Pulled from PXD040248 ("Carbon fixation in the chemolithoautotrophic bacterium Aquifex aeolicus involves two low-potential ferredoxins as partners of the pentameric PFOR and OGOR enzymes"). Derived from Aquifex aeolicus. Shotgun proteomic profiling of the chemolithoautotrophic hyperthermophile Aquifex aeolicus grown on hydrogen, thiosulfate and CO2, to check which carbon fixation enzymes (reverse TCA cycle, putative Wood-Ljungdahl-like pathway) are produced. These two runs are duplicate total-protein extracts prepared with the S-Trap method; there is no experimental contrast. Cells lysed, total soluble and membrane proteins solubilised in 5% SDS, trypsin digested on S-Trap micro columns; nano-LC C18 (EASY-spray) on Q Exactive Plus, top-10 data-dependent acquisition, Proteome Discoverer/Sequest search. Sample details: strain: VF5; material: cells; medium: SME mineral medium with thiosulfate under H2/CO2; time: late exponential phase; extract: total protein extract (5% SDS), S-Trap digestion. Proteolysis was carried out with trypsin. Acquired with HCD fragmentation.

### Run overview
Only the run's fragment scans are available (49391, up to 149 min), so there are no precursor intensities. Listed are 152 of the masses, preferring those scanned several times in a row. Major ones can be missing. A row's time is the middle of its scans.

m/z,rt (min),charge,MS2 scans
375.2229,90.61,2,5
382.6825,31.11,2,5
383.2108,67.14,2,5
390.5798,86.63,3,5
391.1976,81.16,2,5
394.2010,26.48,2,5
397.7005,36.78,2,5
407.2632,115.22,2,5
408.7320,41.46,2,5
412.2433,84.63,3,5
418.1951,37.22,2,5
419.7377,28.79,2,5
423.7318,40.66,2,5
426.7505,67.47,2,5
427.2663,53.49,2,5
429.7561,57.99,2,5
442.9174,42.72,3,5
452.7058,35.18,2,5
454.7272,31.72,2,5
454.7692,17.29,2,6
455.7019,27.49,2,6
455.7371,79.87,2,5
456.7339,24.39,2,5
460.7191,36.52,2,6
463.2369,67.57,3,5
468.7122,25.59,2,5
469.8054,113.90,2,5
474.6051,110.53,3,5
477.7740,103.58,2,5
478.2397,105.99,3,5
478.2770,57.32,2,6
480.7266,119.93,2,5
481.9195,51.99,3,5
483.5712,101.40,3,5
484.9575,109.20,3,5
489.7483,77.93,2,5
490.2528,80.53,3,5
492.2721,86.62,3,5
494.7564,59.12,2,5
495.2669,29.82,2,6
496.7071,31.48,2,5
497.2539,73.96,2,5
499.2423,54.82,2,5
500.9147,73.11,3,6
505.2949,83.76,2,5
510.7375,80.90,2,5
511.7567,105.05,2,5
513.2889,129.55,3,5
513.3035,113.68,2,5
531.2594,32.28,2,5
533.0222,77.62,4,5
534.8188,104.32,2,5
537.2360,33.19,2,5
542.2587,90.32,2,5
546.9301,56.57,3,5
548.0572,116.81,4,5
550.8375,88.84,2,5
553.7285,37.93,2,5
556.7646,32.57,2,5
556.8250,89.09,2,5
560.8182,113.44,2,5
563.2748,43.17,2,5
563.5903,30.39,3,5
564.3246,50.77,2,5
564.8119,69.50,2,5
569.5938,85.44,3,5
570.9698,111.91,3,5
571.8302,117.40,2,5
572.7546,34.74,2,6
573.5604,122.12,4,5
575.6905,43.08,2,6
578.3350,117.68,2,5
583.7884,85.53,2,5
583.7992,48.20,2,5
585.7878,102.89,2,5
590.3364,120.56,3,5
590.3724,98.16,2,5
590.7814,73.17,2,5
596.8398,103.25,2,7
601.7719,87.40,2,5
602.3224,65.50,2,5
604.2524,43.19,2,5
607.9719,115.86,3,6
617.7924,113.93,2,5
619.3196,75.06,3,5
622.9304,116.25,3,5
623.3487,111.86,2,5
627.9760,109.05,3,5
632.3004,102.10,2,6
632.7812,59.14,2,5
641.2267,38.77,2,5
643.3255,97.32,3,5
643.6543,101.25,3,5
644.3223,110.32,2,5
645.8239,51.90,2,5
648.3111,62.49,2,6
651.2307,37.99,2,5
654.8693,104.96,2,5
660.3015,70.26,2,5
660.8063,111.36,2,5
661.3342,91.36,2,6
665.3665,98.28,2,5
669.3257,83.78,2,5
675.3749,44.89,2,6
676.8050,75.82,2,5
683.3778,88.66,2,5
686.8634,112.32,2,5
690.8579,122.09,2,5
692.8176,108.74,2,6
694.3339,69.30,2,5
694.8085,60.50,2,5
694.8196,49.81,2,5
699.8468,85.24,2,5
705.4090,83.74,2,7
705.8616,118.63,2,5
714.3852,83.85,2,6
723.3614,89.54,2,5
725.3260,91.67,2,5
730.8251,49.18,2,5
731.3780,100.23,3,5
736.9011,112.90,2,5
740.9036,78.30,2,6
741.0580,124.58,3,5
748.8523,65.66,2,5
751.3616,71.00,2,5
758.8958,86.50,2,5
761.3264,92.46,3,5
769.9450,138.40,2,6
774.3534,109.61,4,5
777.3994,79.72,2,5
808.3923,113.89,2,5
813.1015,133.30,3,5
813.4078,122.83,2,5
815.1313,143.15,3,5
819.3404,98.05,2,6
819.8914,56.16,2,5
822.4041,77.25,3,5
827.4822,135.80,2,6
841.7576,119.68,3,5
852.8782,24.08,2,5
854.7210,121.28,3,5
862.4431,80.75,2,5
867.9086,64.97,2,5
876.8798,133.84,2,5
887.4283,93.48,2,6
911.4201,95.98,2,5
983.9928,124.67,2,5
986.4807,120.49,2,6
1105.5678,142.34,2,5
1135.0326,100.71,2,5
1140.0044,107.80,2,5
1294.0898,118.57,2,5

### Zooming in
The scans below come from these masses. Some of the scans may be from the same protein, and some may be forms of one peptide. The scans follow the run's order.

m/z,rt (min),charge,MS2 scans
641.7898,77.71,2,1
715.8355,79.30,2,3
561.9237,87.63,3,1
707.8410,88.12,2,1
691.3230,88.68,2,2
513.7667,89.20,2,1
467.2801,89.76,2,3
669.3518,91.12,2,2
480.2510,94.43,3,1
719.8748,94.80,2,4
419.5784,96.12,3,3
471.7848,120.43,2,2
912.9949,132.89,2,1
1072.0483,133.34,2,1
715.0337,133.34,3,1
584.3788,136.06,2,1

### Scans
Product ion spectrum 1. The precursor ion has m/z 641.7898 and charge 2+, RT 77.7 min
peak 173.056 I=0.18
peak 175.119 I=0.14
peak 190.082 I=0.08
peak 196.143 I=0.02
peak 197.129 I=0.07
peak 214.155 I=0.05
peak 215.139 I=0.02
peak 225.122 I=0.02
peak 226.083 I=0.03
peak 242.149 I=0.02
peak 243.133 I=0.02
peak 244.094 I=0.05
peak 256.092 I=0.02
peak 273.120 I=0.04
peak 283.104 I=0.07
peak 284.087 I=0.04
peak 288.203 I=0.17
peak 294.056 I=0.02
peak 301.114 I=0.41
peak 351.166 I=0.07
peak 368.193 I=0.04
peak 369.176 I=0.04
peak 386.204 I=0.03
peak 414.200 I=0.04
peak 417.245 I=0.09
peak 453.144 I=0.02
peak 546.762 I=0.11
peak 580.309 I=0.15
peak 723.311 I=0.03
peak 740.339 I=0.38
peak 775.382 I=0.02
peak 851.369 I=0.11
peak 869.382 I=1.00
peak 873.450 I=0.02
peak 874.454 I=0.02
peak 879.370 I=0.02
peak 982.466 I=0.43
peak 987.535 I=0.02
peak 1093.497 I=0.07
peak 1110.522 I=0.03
Fragment assignments:
175.12  y1+ +R
288.20  y2+ +I
417.25  y3+ +E
580.31  y4+ +Y
740.34  y5+ +C(cam)
869.38  y6+ +E
982.47  y7+ +I
1110.52  y8+ +Q
173.06  b2+ +GD
301.11  b3+ +Q
414.20  b4+ +I
723.31  y5-NH3+
851.37  y6-H2O+
1093.50  y8-NH3+
546.76  y8-H2O++
283.10  b3-H2O+
284.09  b3-NH3+
273.12  a3+
386.20  a4+
214.16  internal QI-CO
215.14  internal IE-CO
225.12  internal IE-H2O
242.15  internal QI
243.13  internal IE
244.09  internal DQ
453.14  internal EC(cam)Y
Best candidate: GDQIEC(cam)YEIR
Probability correct: 99%
Source protein: Translation initiation factor IF-2 (infB, O67825)

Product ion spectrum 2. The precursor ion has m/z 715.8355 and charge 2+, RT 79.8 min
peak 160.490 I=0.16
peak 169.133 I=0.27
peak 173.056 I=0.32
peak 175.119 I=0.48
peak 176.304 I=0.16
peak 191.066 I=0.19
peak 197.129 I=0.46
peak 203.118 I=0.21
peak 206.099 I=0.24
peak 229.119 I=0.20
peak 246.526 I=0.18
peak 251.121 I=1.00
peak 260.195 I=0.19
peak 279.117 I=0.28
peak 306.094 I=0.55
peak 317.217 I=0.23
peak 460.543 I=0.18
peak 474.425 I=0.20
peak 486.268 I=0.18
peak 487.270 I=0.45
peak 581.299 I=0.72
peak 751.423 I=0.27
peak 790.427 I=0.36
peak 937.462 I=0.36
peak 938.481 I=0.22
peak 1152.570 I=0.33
Fragment assignments:
790.43  y7+
937.46  y8+ +M(ox)
1152.57  y10+ +SQ
279.12  b2+ +MF
251.12  a2+
Best candidate: MFSQM(ox)TQETLAK
Probability correct: 90%
Source protein: Rhodanese domain-containing protein (aq_1599, O67534)

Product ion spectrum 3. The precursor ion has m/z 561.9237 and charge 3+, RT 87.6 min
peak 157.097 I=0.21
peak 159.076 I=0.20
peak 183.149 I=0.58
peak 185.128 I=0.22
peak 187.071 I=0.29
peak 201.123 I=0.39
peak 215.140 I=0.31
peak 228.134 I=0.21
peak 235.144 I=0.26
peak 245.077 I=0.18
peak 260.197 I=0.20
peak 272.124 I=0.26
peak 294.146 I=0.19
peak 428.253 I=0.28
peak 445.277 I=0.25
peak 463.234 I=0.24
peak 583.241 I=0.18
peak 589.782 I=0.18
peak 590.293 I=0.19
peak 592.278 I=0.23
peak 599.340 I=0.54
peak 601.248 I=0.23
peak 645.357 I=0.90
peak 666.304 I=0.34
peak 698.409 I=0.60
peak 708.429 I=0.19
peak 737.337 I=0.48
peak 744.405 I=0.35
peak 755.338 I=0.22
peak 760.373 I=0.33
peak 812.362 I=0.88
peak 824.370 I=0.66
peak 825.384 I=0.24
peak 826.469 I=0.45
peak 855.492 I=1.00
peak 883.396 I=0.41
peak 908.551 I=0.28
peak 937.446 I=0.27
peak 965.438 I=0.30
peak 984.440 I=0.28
Fragment assignments:
463.23  y4+
592.28  y5+ +E
755.34  y6+ +Y
812.36  y7+ +G
883.40  y8+ +A
984.44  y9+ +T
245.08  b2+ +ED
601.25  b5+ +VQE
737.34  y6-H2O+
583.24  b5-H2O+
Best candidate: EDVQEVTAGYEC(cam)GVK
Probability correct: 99%
Source protein: Translation initiation factor IF-2 (infB, O67825)
Probable second peptide in the scan: KIVEEVQPIAEANIK [z=3] - y2+ 260.20, y4+ 445.28, b5+ 599.34, y6+ 645.36, b6+ 698.41, b7+ 826.47, y8+ 855.49

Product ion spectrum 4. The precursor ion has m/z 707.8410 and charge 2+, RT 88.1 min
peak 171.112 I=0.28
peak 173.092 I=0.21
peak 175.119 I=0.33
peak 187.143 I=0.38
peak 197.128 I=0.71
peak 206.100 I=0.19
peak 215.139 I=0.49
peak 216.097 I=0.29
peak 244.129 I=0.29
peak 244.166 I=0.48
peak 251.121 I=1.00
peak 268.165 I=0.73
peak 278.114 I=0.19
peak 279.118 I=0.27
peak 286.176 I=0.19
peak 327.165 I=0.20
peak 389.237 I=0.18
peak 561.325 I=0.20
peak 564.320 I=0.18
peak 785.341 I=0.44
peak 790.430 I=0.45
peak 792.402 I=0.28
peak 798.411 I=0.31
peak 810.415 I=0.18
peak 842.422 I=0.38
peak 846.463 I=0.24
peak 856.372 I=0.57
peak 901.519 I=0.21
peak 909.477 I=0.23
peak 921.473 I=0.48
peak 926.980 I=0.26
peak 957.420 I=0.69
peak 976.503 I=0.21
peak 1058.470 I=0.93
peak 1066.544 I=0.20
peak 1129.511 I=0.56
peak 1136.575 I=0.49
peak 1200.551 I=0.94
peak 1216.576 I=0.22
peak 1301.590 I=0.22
Compared with scan 2, this peptide measures about 15.99 Da lighter. Recurring here: scan 2's b2+ and y7+. Shifted by that mass: that scan's y8+ to 921.47, y10+ to 1136.58.
Fragment assignments:
561.33  y5+
790.43  y7+ +TQ
921.47  y8+ +M
1136.58  y10+ +SQ
279.12  b2+ +MF
251.12  a2+
Best candidate: MFSQMTQETLAK
Probability correct: 90%
Source protein: Rhodanese domain-containing protein (aq_1599, O67534)

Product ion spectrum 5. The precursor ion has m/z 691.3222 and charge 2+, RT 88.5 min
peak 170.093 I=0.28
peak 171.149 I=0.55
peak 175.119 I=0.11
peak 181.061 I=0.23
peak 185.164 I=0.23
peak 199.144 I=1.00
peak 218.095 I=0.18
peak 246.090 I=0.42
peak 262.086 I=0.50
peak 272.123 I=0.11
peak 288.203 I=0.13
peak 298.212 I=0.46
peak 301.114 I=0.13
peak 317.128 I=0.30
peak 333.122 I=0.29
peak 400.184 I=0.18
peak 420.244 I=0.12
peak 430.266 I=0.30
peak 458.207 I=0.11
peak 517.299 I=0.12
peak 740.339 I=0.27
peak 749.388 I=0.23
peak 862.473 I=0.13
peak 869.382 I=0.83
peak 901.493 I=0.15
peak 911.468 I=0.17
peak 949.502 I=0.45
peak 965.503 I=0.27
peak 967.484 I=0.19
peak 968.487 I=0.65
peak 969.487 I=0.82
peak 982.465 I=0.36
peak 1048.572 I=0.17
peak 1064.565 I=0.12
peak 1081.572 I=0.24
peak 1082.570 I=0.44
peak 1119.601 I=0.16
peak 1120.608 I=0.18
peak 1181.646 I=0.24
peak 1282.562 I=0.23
Relative to scan 1, the neutral mass is about 99.06 Da heavier. Shared peaks include that scan's y1+, y2+, y5+, y6+ and y7+. Moved by the same mass: that scan's b2+ to 272.12 (b3+ here), b3+ to 400.18 (b4+ here).
Fragment assignments:
175.12  y1+ +R
288.20  y2+ +I
740.34  y5+ +C(cam)YE
869.38  y6+ +E
982.47  y7+ +I
1282.56  y10+ +GDQ
272.12  b3+ +VGD
400.18  b4+ +Q
Best candidate: VGDQIEC(cam)YEIR
Probability correct: 99%
Source protein: Translation initiation factor IF-2 (infB, O67825)
Probable second peptide in the scan: NM(ox)AVSLTMSPSVK [z=2] - b2+ 262.09, b3+ 333.12, y4+ 430.27, y5+ 517.30, y7+ 749.39, y8+ 862.47, y9+ 949.50, y10+ 1048.57, y11+ 1119.60

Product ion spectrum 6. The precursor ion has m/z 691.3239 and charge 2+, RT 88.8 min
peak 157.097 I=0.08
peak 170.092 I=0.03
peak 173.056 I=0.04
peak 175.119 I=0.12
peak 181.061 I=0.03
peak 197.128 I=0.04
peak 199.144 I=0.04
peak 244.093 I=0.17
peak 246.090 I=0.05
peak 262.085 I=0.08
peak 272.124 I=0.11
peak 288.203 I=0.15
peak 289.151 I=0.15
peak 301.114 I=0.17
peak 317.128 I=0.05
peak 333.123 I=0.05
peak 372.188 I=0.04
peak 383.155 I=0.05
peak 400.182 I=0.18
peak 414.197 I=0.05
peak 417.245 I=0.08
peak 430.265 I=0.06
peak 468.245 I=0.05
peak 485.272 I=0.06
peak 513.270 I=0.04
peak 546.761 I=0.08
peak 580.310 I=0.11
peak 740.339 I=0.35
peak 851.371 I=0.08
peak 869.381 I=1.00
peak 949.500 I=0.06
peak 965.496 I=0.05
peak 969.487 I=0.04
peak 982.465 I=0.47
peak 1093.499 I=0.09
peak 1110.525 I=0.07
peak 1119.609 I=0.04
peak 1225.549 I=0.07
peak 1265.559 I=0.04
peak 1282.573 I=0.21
The same precursor as scan 5 and at about the same time. Shared peaks include scan 5's b3+, b4+, y1+, y2+, y5+, y6+, y7+ and y10+.
Fragment assignments:
175.12  y1+ +R
288.20  y2+ +I
417.25  y3+ +E
580.31  y4+ +Y
740.34  y5+ +C(cam)
869.38  y6+ +E
982.47  y7+ +I
1110.53  y8+ +Q
1225.55  y9+ +D
1282.57  y10+ +G
157.10  b2+ +VG
272.12  b3+ +D
400.18  b4+ +Q
513.27  b5+ +I
851.37  y6-H2O+
1093.50  y8-NH3+
546.76  y8-H2O++
383.16  b4-NH3+
372.19  a4+
485.27  a5+
173.06  internal GD
244.09  internal DQ
301.11  internal GDQ
414.20  internal GDQI
Best candidate: VGDQIEC(cam)YEIR
Probability correct: 99%
Source protein: Translation initiation factor IF-2 (infB, O67825)
Probable second peptide in the scan: NM(ox)AVSLTMSPSVK [z=2] - b2+ 262.09, b3+ 333.12, y4+ 430.27, y9+ 949.50, y11+ 1119.61

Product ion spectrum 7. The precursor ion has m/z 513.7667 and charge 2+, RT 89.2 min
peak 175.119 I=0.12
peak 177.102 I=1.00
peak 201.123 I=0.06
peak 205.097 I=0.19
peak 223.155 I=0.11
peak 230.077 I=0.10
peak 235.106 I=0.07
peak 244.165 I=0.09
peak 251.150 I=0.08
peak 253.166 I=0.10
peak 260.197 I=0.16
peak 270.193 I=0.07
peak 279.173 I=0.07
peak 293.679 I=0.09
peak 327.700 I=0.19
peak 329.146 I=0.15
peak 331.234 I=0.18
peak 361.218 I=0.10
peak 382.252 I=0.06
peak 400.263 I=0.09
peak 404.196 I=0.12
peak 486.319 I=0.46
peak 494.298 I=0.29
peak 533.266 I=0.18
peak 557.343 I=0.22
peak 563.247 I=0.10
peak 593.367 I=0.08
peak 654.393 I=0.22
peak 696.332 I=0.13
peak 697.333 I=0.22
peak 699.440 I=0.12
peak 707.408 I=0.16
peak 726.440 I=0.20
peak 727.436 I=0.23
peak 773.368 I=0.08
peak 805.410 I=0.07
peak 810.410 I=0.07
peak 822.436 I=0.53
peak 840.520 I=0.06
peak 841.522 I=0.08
Fragment assignments:
260.20  y2+ +LK
331.23  y3+ +A
494.30  y4+ +Y
593.37  y5+ +V
707.41  y6+ +N
822.44  y7+ +D
205.10  b2+ +GF
805.41  y7-NH3+
177.10  a2+
329.15  internal DNV
Best candidate: GFDNVYALK
Probability correct: 99%
Source protein: Rhodanese domain-containing protein (aq_1599, O67534)

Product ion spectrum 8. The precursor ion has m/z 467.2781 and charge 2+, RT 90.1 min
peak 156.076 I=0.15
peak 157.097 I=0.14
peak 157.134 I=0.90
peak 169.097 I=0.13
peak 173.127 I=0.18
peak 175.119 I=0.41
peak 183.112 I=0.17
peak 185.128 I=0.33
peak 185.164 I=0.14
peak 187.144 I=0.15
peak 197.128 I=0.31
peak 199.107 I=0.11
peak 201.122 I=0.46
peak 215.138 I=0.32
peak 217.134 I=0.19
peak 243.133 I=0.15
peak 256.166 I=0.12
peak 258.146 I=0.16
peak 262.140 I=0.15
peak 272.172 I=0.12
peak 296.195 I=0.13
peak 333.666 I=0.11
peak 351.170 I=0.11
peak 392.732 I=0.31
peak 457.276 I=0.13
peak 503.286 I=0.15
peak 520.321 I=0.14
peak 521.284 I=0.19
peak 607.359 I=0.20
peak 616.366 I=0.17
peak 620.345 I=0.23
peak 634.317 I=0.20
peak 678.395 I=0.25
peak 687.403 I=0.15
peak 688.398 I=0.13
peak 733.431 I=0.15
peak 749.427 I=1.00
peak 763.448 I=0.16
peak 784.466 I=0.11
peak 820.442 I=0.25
Fragment assignments:
175.12  y1+ +R
607.36  y5+
678.40  y6+ +A
749.43  y7+ +A
185.13  b2+ +AI
256.17  b3+ +A
157.13  a2+
Best candidate: AIAATFALR
Probability correct: 95%
Source protein: Rhodanese domain-containing protein (aq_1599, O67534)

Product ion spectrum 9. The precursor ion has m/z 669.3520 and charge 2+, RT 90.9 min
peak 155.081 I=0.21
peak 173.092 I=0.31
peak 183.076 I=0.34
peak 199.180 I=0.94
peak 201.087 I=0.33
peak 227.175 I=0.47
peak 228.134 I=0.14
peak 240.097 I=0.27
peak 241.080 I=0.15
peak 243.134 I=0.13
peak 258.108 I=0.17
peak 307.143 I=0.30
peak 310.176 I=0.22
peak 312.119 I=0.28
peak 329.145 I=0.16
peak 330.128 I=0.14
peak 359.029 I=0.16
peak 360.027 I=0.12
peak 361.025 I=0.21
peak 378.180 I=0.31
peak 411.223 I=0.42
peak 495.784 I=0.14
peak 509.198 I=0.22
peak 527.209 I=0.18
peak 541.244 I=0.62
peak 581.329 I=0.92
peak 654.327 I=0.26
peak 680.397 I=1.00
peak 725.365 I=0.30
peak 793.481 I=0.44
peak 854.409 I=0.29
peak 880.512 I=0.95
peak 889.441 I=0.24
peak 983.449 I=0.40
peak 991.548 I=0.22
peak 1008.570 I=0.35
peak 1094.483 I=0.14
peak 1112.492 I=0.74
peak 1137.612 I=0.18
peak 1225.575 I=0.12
Fragment assignments:
310.18  y2+ +YK
411.22  y3+ +T
581.33  y5+ +GL
680.40  y6+ +V
793.48  y7+ +I
880.51  y8+ +S
1008.57  y9+ +Q
1137.61  y10+ +E
201.09  b2+ +EA
330.13  b3+ +E
991.55  y9-NH3+
495.78  y9-H2O++
183.08  b2-H2O+
312.12  b3-H2O+
527.21  b5-H2O+
173.09  a2+
240.10  internal EQ-H2O
258.11  internal EQ
329.15  internal AEQ
Best candidate: EAEQSIVGLTYK
Probability correct: 99%
Source protein: Rhodanese domain-containing protein (aq_1599, O67534)

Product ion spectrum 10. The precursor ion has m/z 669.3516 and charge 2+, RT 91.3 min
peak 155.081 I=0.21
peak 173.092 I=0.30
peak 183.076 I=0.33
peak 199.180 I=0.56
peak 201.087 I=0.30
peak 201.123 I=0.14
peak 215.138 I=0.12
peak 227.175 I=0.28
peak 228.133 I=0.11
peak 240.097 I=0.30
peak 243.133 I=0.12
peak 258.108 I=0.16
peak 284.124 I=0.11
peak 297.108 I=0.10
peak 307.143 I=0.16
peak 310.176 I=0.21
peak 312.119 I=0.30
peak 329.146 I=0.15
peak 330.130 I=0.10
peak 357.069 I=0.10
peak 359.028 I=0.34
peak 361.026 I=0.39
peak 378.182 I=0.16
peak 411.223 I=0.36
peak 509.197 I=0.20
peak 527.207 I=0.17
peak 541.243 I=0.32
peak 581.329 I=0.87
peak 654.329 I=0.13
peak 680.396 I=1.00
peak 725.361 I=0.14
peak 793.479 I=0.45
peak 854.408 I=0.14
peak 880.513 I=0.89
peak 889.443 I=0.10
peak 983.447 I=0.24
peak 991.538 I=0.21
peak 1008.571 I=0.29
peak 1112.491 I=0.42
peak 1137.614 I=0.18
Same precursor as scan 9 and at about the same time. The peaks in common include that scan's y2+, y3+, y5+, y6+, y7+, y8+, y9+ and y10+.
Fragment assignments:
310.18  y2+ +YK
411.22  y3+ +T
581.33  y5+ +GL
680.40  y6+ +V
793.48  y7+ +I
880.51  y8+ +S
1008.57  y9+ +Q
1137.61  y10+ +E
201.09  b2+ +EA
330.13  b3+ +E
991.54  y9-NH3+
183.08  b2-H2O+
312.12  b3-H2O+
527.21  b5-H2O+
173.09  a2+
201.12  internal SI
215.14  internal LT
240.10  internal EQ-H2O
258.11  internal EQ
329.15  internal AEQ
Best candidate: EAEQSIVGLTYK
Probability correct: 99%
Source protein: Rhodanese domain-containing protein (aq_1599, O67534)

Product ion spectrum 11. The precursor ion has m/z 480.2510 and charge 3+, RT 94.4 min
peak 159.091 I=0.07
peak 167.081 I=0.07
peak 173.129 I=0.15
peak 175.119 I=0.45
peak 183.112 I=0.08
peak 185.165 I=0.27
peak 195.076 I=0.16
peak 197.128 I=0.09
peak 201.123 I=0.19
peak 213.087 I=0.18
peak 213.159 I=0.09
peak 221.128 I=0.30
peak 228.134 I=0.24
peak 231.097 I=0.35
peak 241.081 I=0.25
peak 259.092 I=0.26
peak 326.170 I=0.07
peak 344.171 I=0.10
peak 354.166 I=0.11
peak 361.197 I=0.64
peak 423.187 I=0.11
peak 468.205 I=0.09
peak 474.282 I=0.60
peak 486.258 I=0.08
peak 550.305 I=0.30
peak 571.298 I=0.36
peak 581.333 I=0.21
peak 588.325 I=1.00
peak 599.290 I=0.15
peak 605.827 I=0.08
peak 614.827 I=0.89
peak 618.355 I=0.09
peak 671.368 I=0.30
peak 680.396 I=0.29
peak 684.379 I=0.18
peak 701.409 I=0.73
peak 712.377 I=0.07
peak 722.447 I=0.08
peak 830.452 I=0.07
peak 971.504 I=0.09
Fragment assignments:
581.33  y5+
680.40  y6+ +V
231.10  b2+ +TE
213.09  b2-H2O+
Best candidate: TEAEQSIVGLTYK
Probability correct: 90%
Source protein: Rhodanese domain-containing protein (aq_1599, O67534)

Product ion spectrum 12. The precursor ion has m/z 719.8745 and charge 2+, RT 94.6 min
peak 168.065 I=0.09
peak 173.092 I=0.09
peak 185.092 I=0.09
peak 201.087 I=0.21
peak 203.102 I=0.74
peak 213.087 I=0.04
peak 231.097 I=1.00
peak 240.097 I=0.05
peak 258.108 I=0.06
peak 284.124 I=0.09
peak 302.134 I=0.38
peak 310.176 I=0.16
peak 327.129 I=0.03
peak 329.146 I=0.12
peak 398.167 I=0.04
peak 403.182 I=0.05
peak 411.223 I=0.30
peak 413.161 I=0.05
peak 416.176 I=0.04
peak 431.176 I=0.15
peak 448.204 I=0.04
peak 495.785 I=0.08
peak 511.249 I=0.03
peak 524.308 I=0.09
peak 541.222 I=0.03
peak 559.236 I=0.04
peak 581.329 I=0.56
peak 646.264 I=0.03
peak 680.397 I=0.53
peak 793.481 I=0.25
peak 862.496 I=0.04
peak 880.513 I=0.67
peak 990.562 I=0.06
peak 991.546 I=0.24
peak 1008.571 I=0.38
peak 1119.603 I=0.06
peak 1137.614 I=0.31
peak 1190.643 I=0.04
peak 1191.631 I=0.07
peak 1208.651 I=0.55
Same neutral mass as scan 11, at another charge and at about the same time. The peaks in common include scan 11's b2+, y5+ and y6+.
Fragment assignments:
310.18  y2+ +YK
411.22  y3+ +T
524.31  y4+ +L
581.33  y5+ +G
680.40  y6+ +V
793.48  y7+ +I
880.51  y8+ +S
1008.57  y9+ +Q
1137.61  y10+ +E
1208.65  y11+ +A
231.10  b2+ +TE
302.13  b3+ +A
431.18  b4+ +E
559.24  b5+ +Q
646.26  b6+ +S
862.50  y8-H2O+
990.56  y9-H2O+
991.55  y9-NH3+
495.79  y9-H2O++
1119.60  y10-H2O+
1190.64  y11-H2O+
1191.63  y11-NH3+
213.09  b2-H2O+
284.12  b3-H2O+
541.22  b5-H2O+
203.10  a2+
403.18  a4+
173.09  internal EA-CO
201.09  internal EA
240.10  internal EQ-H2O
258.11  internal EQ
329.15  internal AEQ
416.18  internal AEQS
Best candidate: TEAEQSIVGLTYK
Probability correct: 99%
Source protein: Rhodanese domain-containing protein (aq_1599, O67534)

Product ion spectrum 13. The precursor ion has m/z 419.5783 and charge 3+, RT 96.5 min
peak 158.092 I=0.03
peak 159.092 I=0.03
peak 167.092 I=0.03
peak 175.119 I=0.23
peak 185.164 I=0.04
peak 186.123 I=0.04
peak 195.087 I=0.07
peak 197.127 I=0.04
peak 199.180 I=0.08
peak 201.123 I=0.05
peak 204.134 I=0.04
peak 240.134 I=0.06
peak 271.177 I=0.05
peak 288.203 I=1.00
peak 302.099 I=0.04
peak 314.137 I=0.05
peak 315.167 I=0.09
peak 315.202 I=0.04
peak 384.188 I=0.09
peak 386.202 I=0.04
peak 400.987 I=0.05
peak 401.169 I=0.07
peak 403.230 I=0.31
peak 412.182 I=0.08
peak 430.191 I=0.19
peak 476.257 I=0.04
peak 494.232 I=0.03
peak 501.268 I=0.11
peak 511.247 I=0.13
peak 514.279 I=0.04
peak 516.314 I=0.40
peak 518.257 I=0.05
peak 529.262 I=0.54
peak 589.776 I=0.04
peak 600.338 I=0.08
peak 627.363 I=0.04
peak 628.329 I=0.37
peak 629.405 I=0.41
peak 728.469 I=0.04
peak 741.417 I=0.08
Fragment assignments:
175.12  y1+ +R
288.20  y2+ +I
403.23  y3+ +D
516.31  y4+ +L
629.41  y5+ +L
315.20  y5++
728.47  y6+ +V
186.12  b2+ +KG
315.17  b3+ +E
430.19  b4+ +D
529.26  b5+ +V
628.33  b6+ +V
741.42  b7+ +L
158.09  y1-NH3+
271.18  y2-NH3+
386.20  y3-NH3+
412.18  b4-H2O+
511.25  b5-H2O+
476.26  b9-H2O++
501.27  a5+
600.34  a6+
302.10  internal GED
401.17  internal GEDV
Best candidate: KGEDVVLLDIR
Probability correct: 99%
Source protein: Rhodanese domain-containing protein (aq_1599, O67534)

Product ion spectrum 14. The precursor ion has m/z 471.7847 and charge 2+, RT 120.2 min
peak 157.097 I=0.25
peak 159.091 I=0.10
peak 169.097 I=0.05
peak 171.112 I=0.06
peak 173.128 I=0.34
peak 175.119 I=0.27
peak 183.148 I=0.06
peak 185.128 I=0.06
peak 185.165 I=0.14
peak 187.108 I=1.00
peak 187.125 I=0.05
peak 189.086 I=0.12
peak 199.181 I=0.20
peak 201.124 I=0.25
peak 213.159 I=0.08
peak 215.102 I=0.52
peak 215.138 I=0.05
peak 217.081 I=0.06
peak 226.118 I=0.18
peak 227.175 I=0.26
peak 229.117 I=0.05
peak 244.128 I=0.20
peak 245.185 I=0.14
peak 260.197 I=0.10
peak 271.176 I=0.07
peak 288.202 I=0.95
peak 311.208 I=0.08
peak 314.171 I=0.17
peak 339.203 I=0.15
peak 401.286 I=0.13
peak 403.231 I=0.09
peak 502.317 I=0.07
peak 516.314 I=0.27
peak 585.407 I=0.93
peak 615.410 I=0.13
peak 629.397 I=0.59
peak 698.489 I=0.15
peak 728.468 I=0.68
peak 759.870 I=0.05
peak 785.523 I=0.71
Compared with scan 13, this peptide measures about 314.16 Da lighter. Shared peaks include that scan's y1+, y2+, y3+, y4+, y5+ and y6+. Moved by the same mass: scan 13's b5+ to 215.10 (b2+ here), b6+ to 314.17 (b3+ here).
Fragment assignments:
175.12  y1+ +R
288.20  y2+ +I
403.23  y3+ +D
516.31  y4+ +L
629.40  y5+ +L
728.47  y6+ +V
215.10  b2+ +DV
314.17  b3+ +V
271.18  y2-NH3+
187.11  a2+
185.17  internal VL-CO
199.18  internal LL-CO
201.12  internal LD-CO
213.16  internal VL
227.18  internal LL
229.12  internal LD
Best candidate: DVVLLDIR
Probability correct: 99%
Source protein: Rhodanese domain-containing protein (aq_1599, O67534)

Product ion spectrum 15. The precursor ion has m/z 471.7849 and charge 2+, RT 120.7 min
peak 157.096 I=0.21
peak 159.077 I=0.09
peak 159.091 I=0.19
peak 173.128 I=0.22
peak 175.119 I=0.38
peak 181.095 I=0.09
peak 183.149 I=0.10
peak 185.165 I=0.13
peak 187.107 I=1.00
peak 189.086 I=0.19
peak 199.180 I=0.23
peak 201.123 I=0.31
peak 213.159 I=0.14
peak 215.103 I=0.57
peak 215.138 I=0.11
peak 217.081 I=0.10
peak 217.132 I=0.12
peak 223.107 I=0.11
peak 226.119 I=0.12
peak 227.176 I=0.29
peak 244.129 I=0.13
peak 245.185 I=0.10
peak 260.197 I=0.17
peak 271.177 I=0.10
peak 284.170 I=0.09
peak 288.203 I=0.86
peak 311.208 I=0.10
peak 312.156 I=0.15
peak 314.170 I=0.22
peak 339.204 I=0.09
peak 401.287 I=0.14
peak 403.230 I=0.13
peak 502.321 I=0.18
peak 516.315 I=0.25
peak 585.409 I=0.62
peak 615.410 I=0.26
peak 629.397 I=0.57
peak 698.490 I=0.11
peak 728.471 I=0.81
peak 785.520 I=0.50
Same precursor as scan 14 and at about the same time. Recurring here: scan 14's b2+, b3+, y1+, y2+, y3+, y4+, y5+ and y6+.
Fragment assignments:
175.12  y1+ +R
288.20  y2+ +I
403.23  y3+ +D
516.32  y4+ +L
629.40  y5+ +L
728.47  y6+ +V
215.10  b2+ +DV
314.17  b3+ +V
271.18  y2-NH3+
187.11  a2+
185.17  internal VL-CO
199.18  internal LL-CO
213.16  internal VL
227.18  internal LL
Best candidate: DVVLLDIR
Probability correct: 99%
Source protein: Rhodanese domain-containing protein (aq_1599, O67534)

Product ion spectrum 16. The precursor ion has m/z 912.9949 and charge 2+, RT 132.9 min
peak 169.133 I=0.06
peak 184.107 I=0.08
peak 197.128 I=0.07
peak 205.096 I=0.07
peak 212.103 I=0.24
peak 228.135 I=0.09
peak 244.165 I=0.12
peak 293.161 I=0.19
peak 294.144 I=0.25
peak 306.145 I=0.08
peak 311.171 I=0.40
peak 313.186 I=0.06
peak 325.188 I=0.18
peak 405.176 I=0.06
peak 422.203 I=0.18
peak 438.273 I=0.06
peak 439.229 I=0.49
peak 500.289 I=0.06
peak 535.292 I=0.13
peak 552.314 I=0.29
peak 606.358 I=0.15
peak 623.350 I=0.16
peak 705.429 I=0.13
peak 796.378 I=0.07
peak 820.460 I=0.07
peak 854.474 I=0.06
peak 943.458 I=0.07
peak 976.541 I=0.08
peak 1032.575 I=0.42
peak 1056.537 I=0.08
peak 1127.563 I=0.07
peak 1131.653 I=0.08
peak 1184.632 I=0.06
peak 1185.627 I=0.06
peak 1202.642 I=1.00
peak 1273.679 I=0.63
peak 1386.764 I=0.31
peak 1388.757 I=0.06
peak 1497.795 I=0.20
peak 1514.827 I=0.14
Fragment assignments:
606.36  y5+
705.43  y6+ +V
820.46  y7+ +D
976.54  y9+ +GV
1202.64  y11+ +PE
1273.68  y12+ +A
1386.76  y13+ +I
1514.83  y14+ +Q
212.10  b2+ +NP
311.17  b3+ +V
439.23  b4+ +Q
552.31  b5+ +I
623.35  b6+ +A
1184.63  y11-H2O+
1497.80  y14-NH3+
293.16  b3-H2O+
294.14  b3-NH3+
422.20  b4-NH3+
535.29  b5-NH3+
184.11  a2+
169.13  internal PV-CO
197.13  internal PV
228.14  internal VQ
313.19  internal QIA
325.19  internal PVQ
438.27  internal PVQI
1185.63  y11-H2O+ M+1
Best candidate: NPVQIAPEGVDVAQFIK
Probability correct: 99%
Source protein: Uncharacterized lipoprotein aq_1806 (aq_1806, O67672)

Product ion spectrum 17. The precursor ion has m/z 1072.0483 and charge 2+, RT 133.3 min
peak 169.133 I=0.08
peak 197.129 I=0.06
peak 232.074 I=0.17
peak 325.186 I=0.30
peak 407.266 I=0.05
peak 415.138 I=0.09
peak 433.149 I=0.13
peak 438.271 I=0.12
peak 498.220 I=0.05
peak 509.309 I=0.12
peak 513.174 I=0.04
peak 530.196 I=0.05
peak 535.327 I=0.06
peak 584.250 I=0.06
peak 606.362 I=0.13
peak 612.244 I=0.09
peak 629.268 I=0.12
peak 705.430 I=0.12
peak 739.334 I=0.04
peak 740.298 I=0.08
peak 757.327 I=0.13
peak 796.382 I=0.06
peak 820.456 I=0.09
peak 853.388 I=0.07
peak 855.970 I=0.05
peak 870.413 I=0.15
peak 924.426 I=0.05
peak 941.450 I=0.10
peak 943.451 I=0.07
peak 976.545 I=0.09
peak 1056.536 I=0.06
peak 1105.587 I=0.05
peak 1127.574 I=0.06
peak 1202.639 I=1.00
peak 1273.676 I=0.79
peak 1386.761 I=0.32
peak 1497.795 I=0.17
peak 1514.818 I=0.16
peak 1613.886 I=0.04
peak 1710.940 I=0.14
Compared with scan 16, the neutral mass is about 318.11 Da heavier. Recurring here: scan 16's y5+, y6+, y7+, y9+, y11+, y12+, y13+ and y14+. Moved by the same mass: that scan's b2+ to 530.20 (b5+ here), b3+ to 629.27 (b6+ here), b4+ to 757.33 (b7+ here), b5+ to 870.41 (b8+ here), b6+ to 941.45 (b9+ here).
Fragment assignments:
407.27  y3+ +FIK
535.33  y4+ +Q
606.36  y5+ +A
705.43  y6+ +V
820.46  y7+ +D
976.55  y9+ +GV
1105.59  y10+ +E
1202.64  y11+ +P
1273.68  y12+ +A
1386.76  y13+ +I
1514.82  y14+ +Q
1613.89  y15+ +V
1710.94  y16+ +P
855.97  y16++
232.07  b2+ +AC(cam)
433.15  b4+ +SN
530.20  b5+ +P
629.27  b6+ +V
757.33  b7+ +Q
870.41  b8+ +I
941.45  b9+ +A
1497.80  y14-NH3+
415.14  b4-H2O+
513.17  b5-NH3+
612.24  b6-NH3+
740.30  b7-NH3+
853.39  b8-NH3+
924.43  b9-NH3+
169.13  internal PV-CO
197.13  internal PV
325.19  internal PVQ
438.27  internal PVQI
498.22  internal PEGVD
509.31  internal PVQIA
Best candidate: AC(cam)SNPVQIAPEGVDVAQFIK
Probability correct: 99%
Source protein: Uncharacterized lipoprotein aq_1806 (aq_1806, O67672)

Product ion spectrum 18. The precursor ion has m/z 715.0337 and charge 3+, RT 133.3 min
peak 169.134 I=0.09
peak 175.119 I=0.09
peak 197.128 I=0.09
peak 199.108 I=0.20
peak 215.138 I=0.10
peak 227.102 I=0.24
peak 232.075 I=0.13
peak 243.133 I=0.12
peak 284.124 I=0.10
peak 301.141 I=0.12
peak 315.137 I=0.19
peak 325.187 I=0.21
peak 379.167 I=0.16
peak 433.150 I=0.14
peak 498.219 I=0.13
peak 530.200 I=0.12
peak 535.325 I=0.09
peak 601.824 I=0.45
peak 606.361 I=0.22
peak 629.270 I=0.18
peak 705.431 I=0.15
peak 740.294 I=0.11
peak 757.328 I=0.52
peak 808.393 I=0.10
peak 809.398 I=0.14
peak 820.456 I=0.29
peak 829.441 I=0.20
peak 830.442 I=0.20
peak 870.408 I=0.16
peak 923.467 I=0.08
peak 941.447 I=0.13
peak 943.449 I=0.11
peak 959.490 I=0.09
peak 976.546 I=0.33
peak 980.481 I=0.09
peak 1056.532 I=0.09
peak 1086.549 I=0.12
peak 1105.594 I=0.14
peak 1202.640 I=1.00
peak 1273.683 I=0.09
The same neutral mass as scan 17, at another charge and at about the same time. Shared peaks include that scan's y4+, y5+, y6+, y7+, y9+, y10+, y11+ and y12+.
Fragment assignments:
535.33  y4+
606.36  y5+ +A
705.43  y6+ +V
820.46  y7+ +D
976.55  y9+ +GV
1105.59  y10+ +E
1202.64  y11+ +P
601.82  y11++
1273.68  y12+ +A
232.08  b2+ +AC(cam)
433.15  b4+ +SN
530.20  b5+ +P
629.27  b6+ +V
757.33  b7+ +Q
870.41  b8+ +I
941.45  b9+ +A
169.13  internal PV-CO
197.13  internal PV
199.11  internal PE-CO
227.10  internal PE
284.12  internal PEG
325.19  internal PVQ
498.22  internal PEGVD
Best candidate: AC(cam)SNPVQIAPEGVDVAQFIK
Probability correct: 99%
Source protein: Uncharacterized lipoprotein aq_1806 (aq_1806, O67672)

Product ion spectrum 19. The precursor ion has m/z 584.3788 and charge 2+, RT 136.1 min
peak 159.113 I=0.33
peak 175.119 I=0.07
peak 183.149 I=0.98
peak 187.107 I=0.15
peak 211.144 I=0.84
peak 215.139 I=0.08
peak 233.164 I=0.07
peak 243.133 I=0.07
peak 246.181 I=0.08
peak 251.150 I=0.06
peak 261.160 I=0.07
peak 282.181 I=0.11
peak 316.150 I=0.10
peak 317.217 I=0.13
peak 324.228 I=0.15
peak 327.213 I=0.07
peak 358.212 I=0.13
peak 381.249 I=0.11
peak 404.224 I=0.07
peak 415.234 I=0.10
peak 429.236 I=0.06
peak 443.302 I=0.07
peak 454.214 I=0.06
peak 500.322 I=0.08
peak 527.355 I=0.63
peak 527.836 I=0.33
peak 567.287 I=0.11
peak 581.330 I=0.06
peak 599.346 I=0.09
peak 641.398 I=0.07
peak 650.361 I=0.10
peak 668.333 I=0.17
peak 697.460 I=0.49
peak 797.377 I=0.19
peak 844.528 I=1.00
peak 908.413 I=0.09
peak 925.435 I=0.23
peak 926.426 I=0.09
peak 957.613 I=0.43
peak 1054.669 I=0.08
Fragment assignments: none made
Best candidate: none found

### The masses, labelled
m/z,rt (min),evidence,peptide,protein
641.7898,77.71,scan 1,GDQIEC(cam)YEIR,infB
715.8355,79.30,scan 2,MFSQM(ox)TQETLAK,Rhodanese domain-containing protein (O67534)
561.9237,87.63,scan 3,EDVQEVTAGYEC(cam)GVK,infB
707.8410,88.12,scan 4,MFSQMTQETLAK,Rhodanese domain-containing protein (O67534)
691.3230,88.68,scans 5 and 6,VGDQIEC(cam)YEIR,infB
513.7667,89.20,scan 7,GFDNVYALK,Rhodanese domain-containing protein (O67534)
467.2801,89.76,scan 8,AIAATFALR,Rhodanese domain-containing protein (O67534)
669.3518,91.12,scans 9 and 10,EAEQSIVGLTYK,Rhodanese domain-containing protein (O67534)
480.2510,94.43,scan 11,TEAEQSIVGLTYK,Rhodanese domain-containing protein (O67534)
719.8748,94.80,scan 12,TEAEQSIVGLTYK,Rhodanese domain-containing protein (O67534)
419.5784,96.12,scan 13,KGEDVVLLDIR,Rhodanese domain-containing protein (O67534)
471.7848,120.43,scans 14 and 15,DVVLLDIR,Rhodanese domain-containing protein (O67534)
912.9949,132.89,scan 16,NPVQIAPEGVDVAQFIK,aq_1806
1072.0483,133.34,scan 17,AC(cam)SNPVQIAPEGVDVAQFIK,aq_1806
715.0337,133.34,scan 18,AC(cam)SNPVQIAPEGVDVAQFIK,aq_1806
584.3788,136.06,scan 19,unassigned,-

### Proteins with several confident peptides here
- Scans 1, 3, 5 and 6: 3 peptides of Translation initiation factor IF-2 (infB, O67825). These scans cover residues 766-780 and 789-799 of its 805 residues.
- Scans 2, 4, 7, 8, 9, 10, 11, 12, 13, 14 and 15: 7 peptides of Rhodanese domain-containing protein (aq_1599, O67534). These scans cover residues 35-46, 62-85, 120-128 and 131-139 of its 158 residues.
- Scans 16, 17 and 18: 2 peptides of Uncharacterized lipoprotein aq_1806 (aq_1806, O67672). These scans cover residues 62-81 of its 206 residues.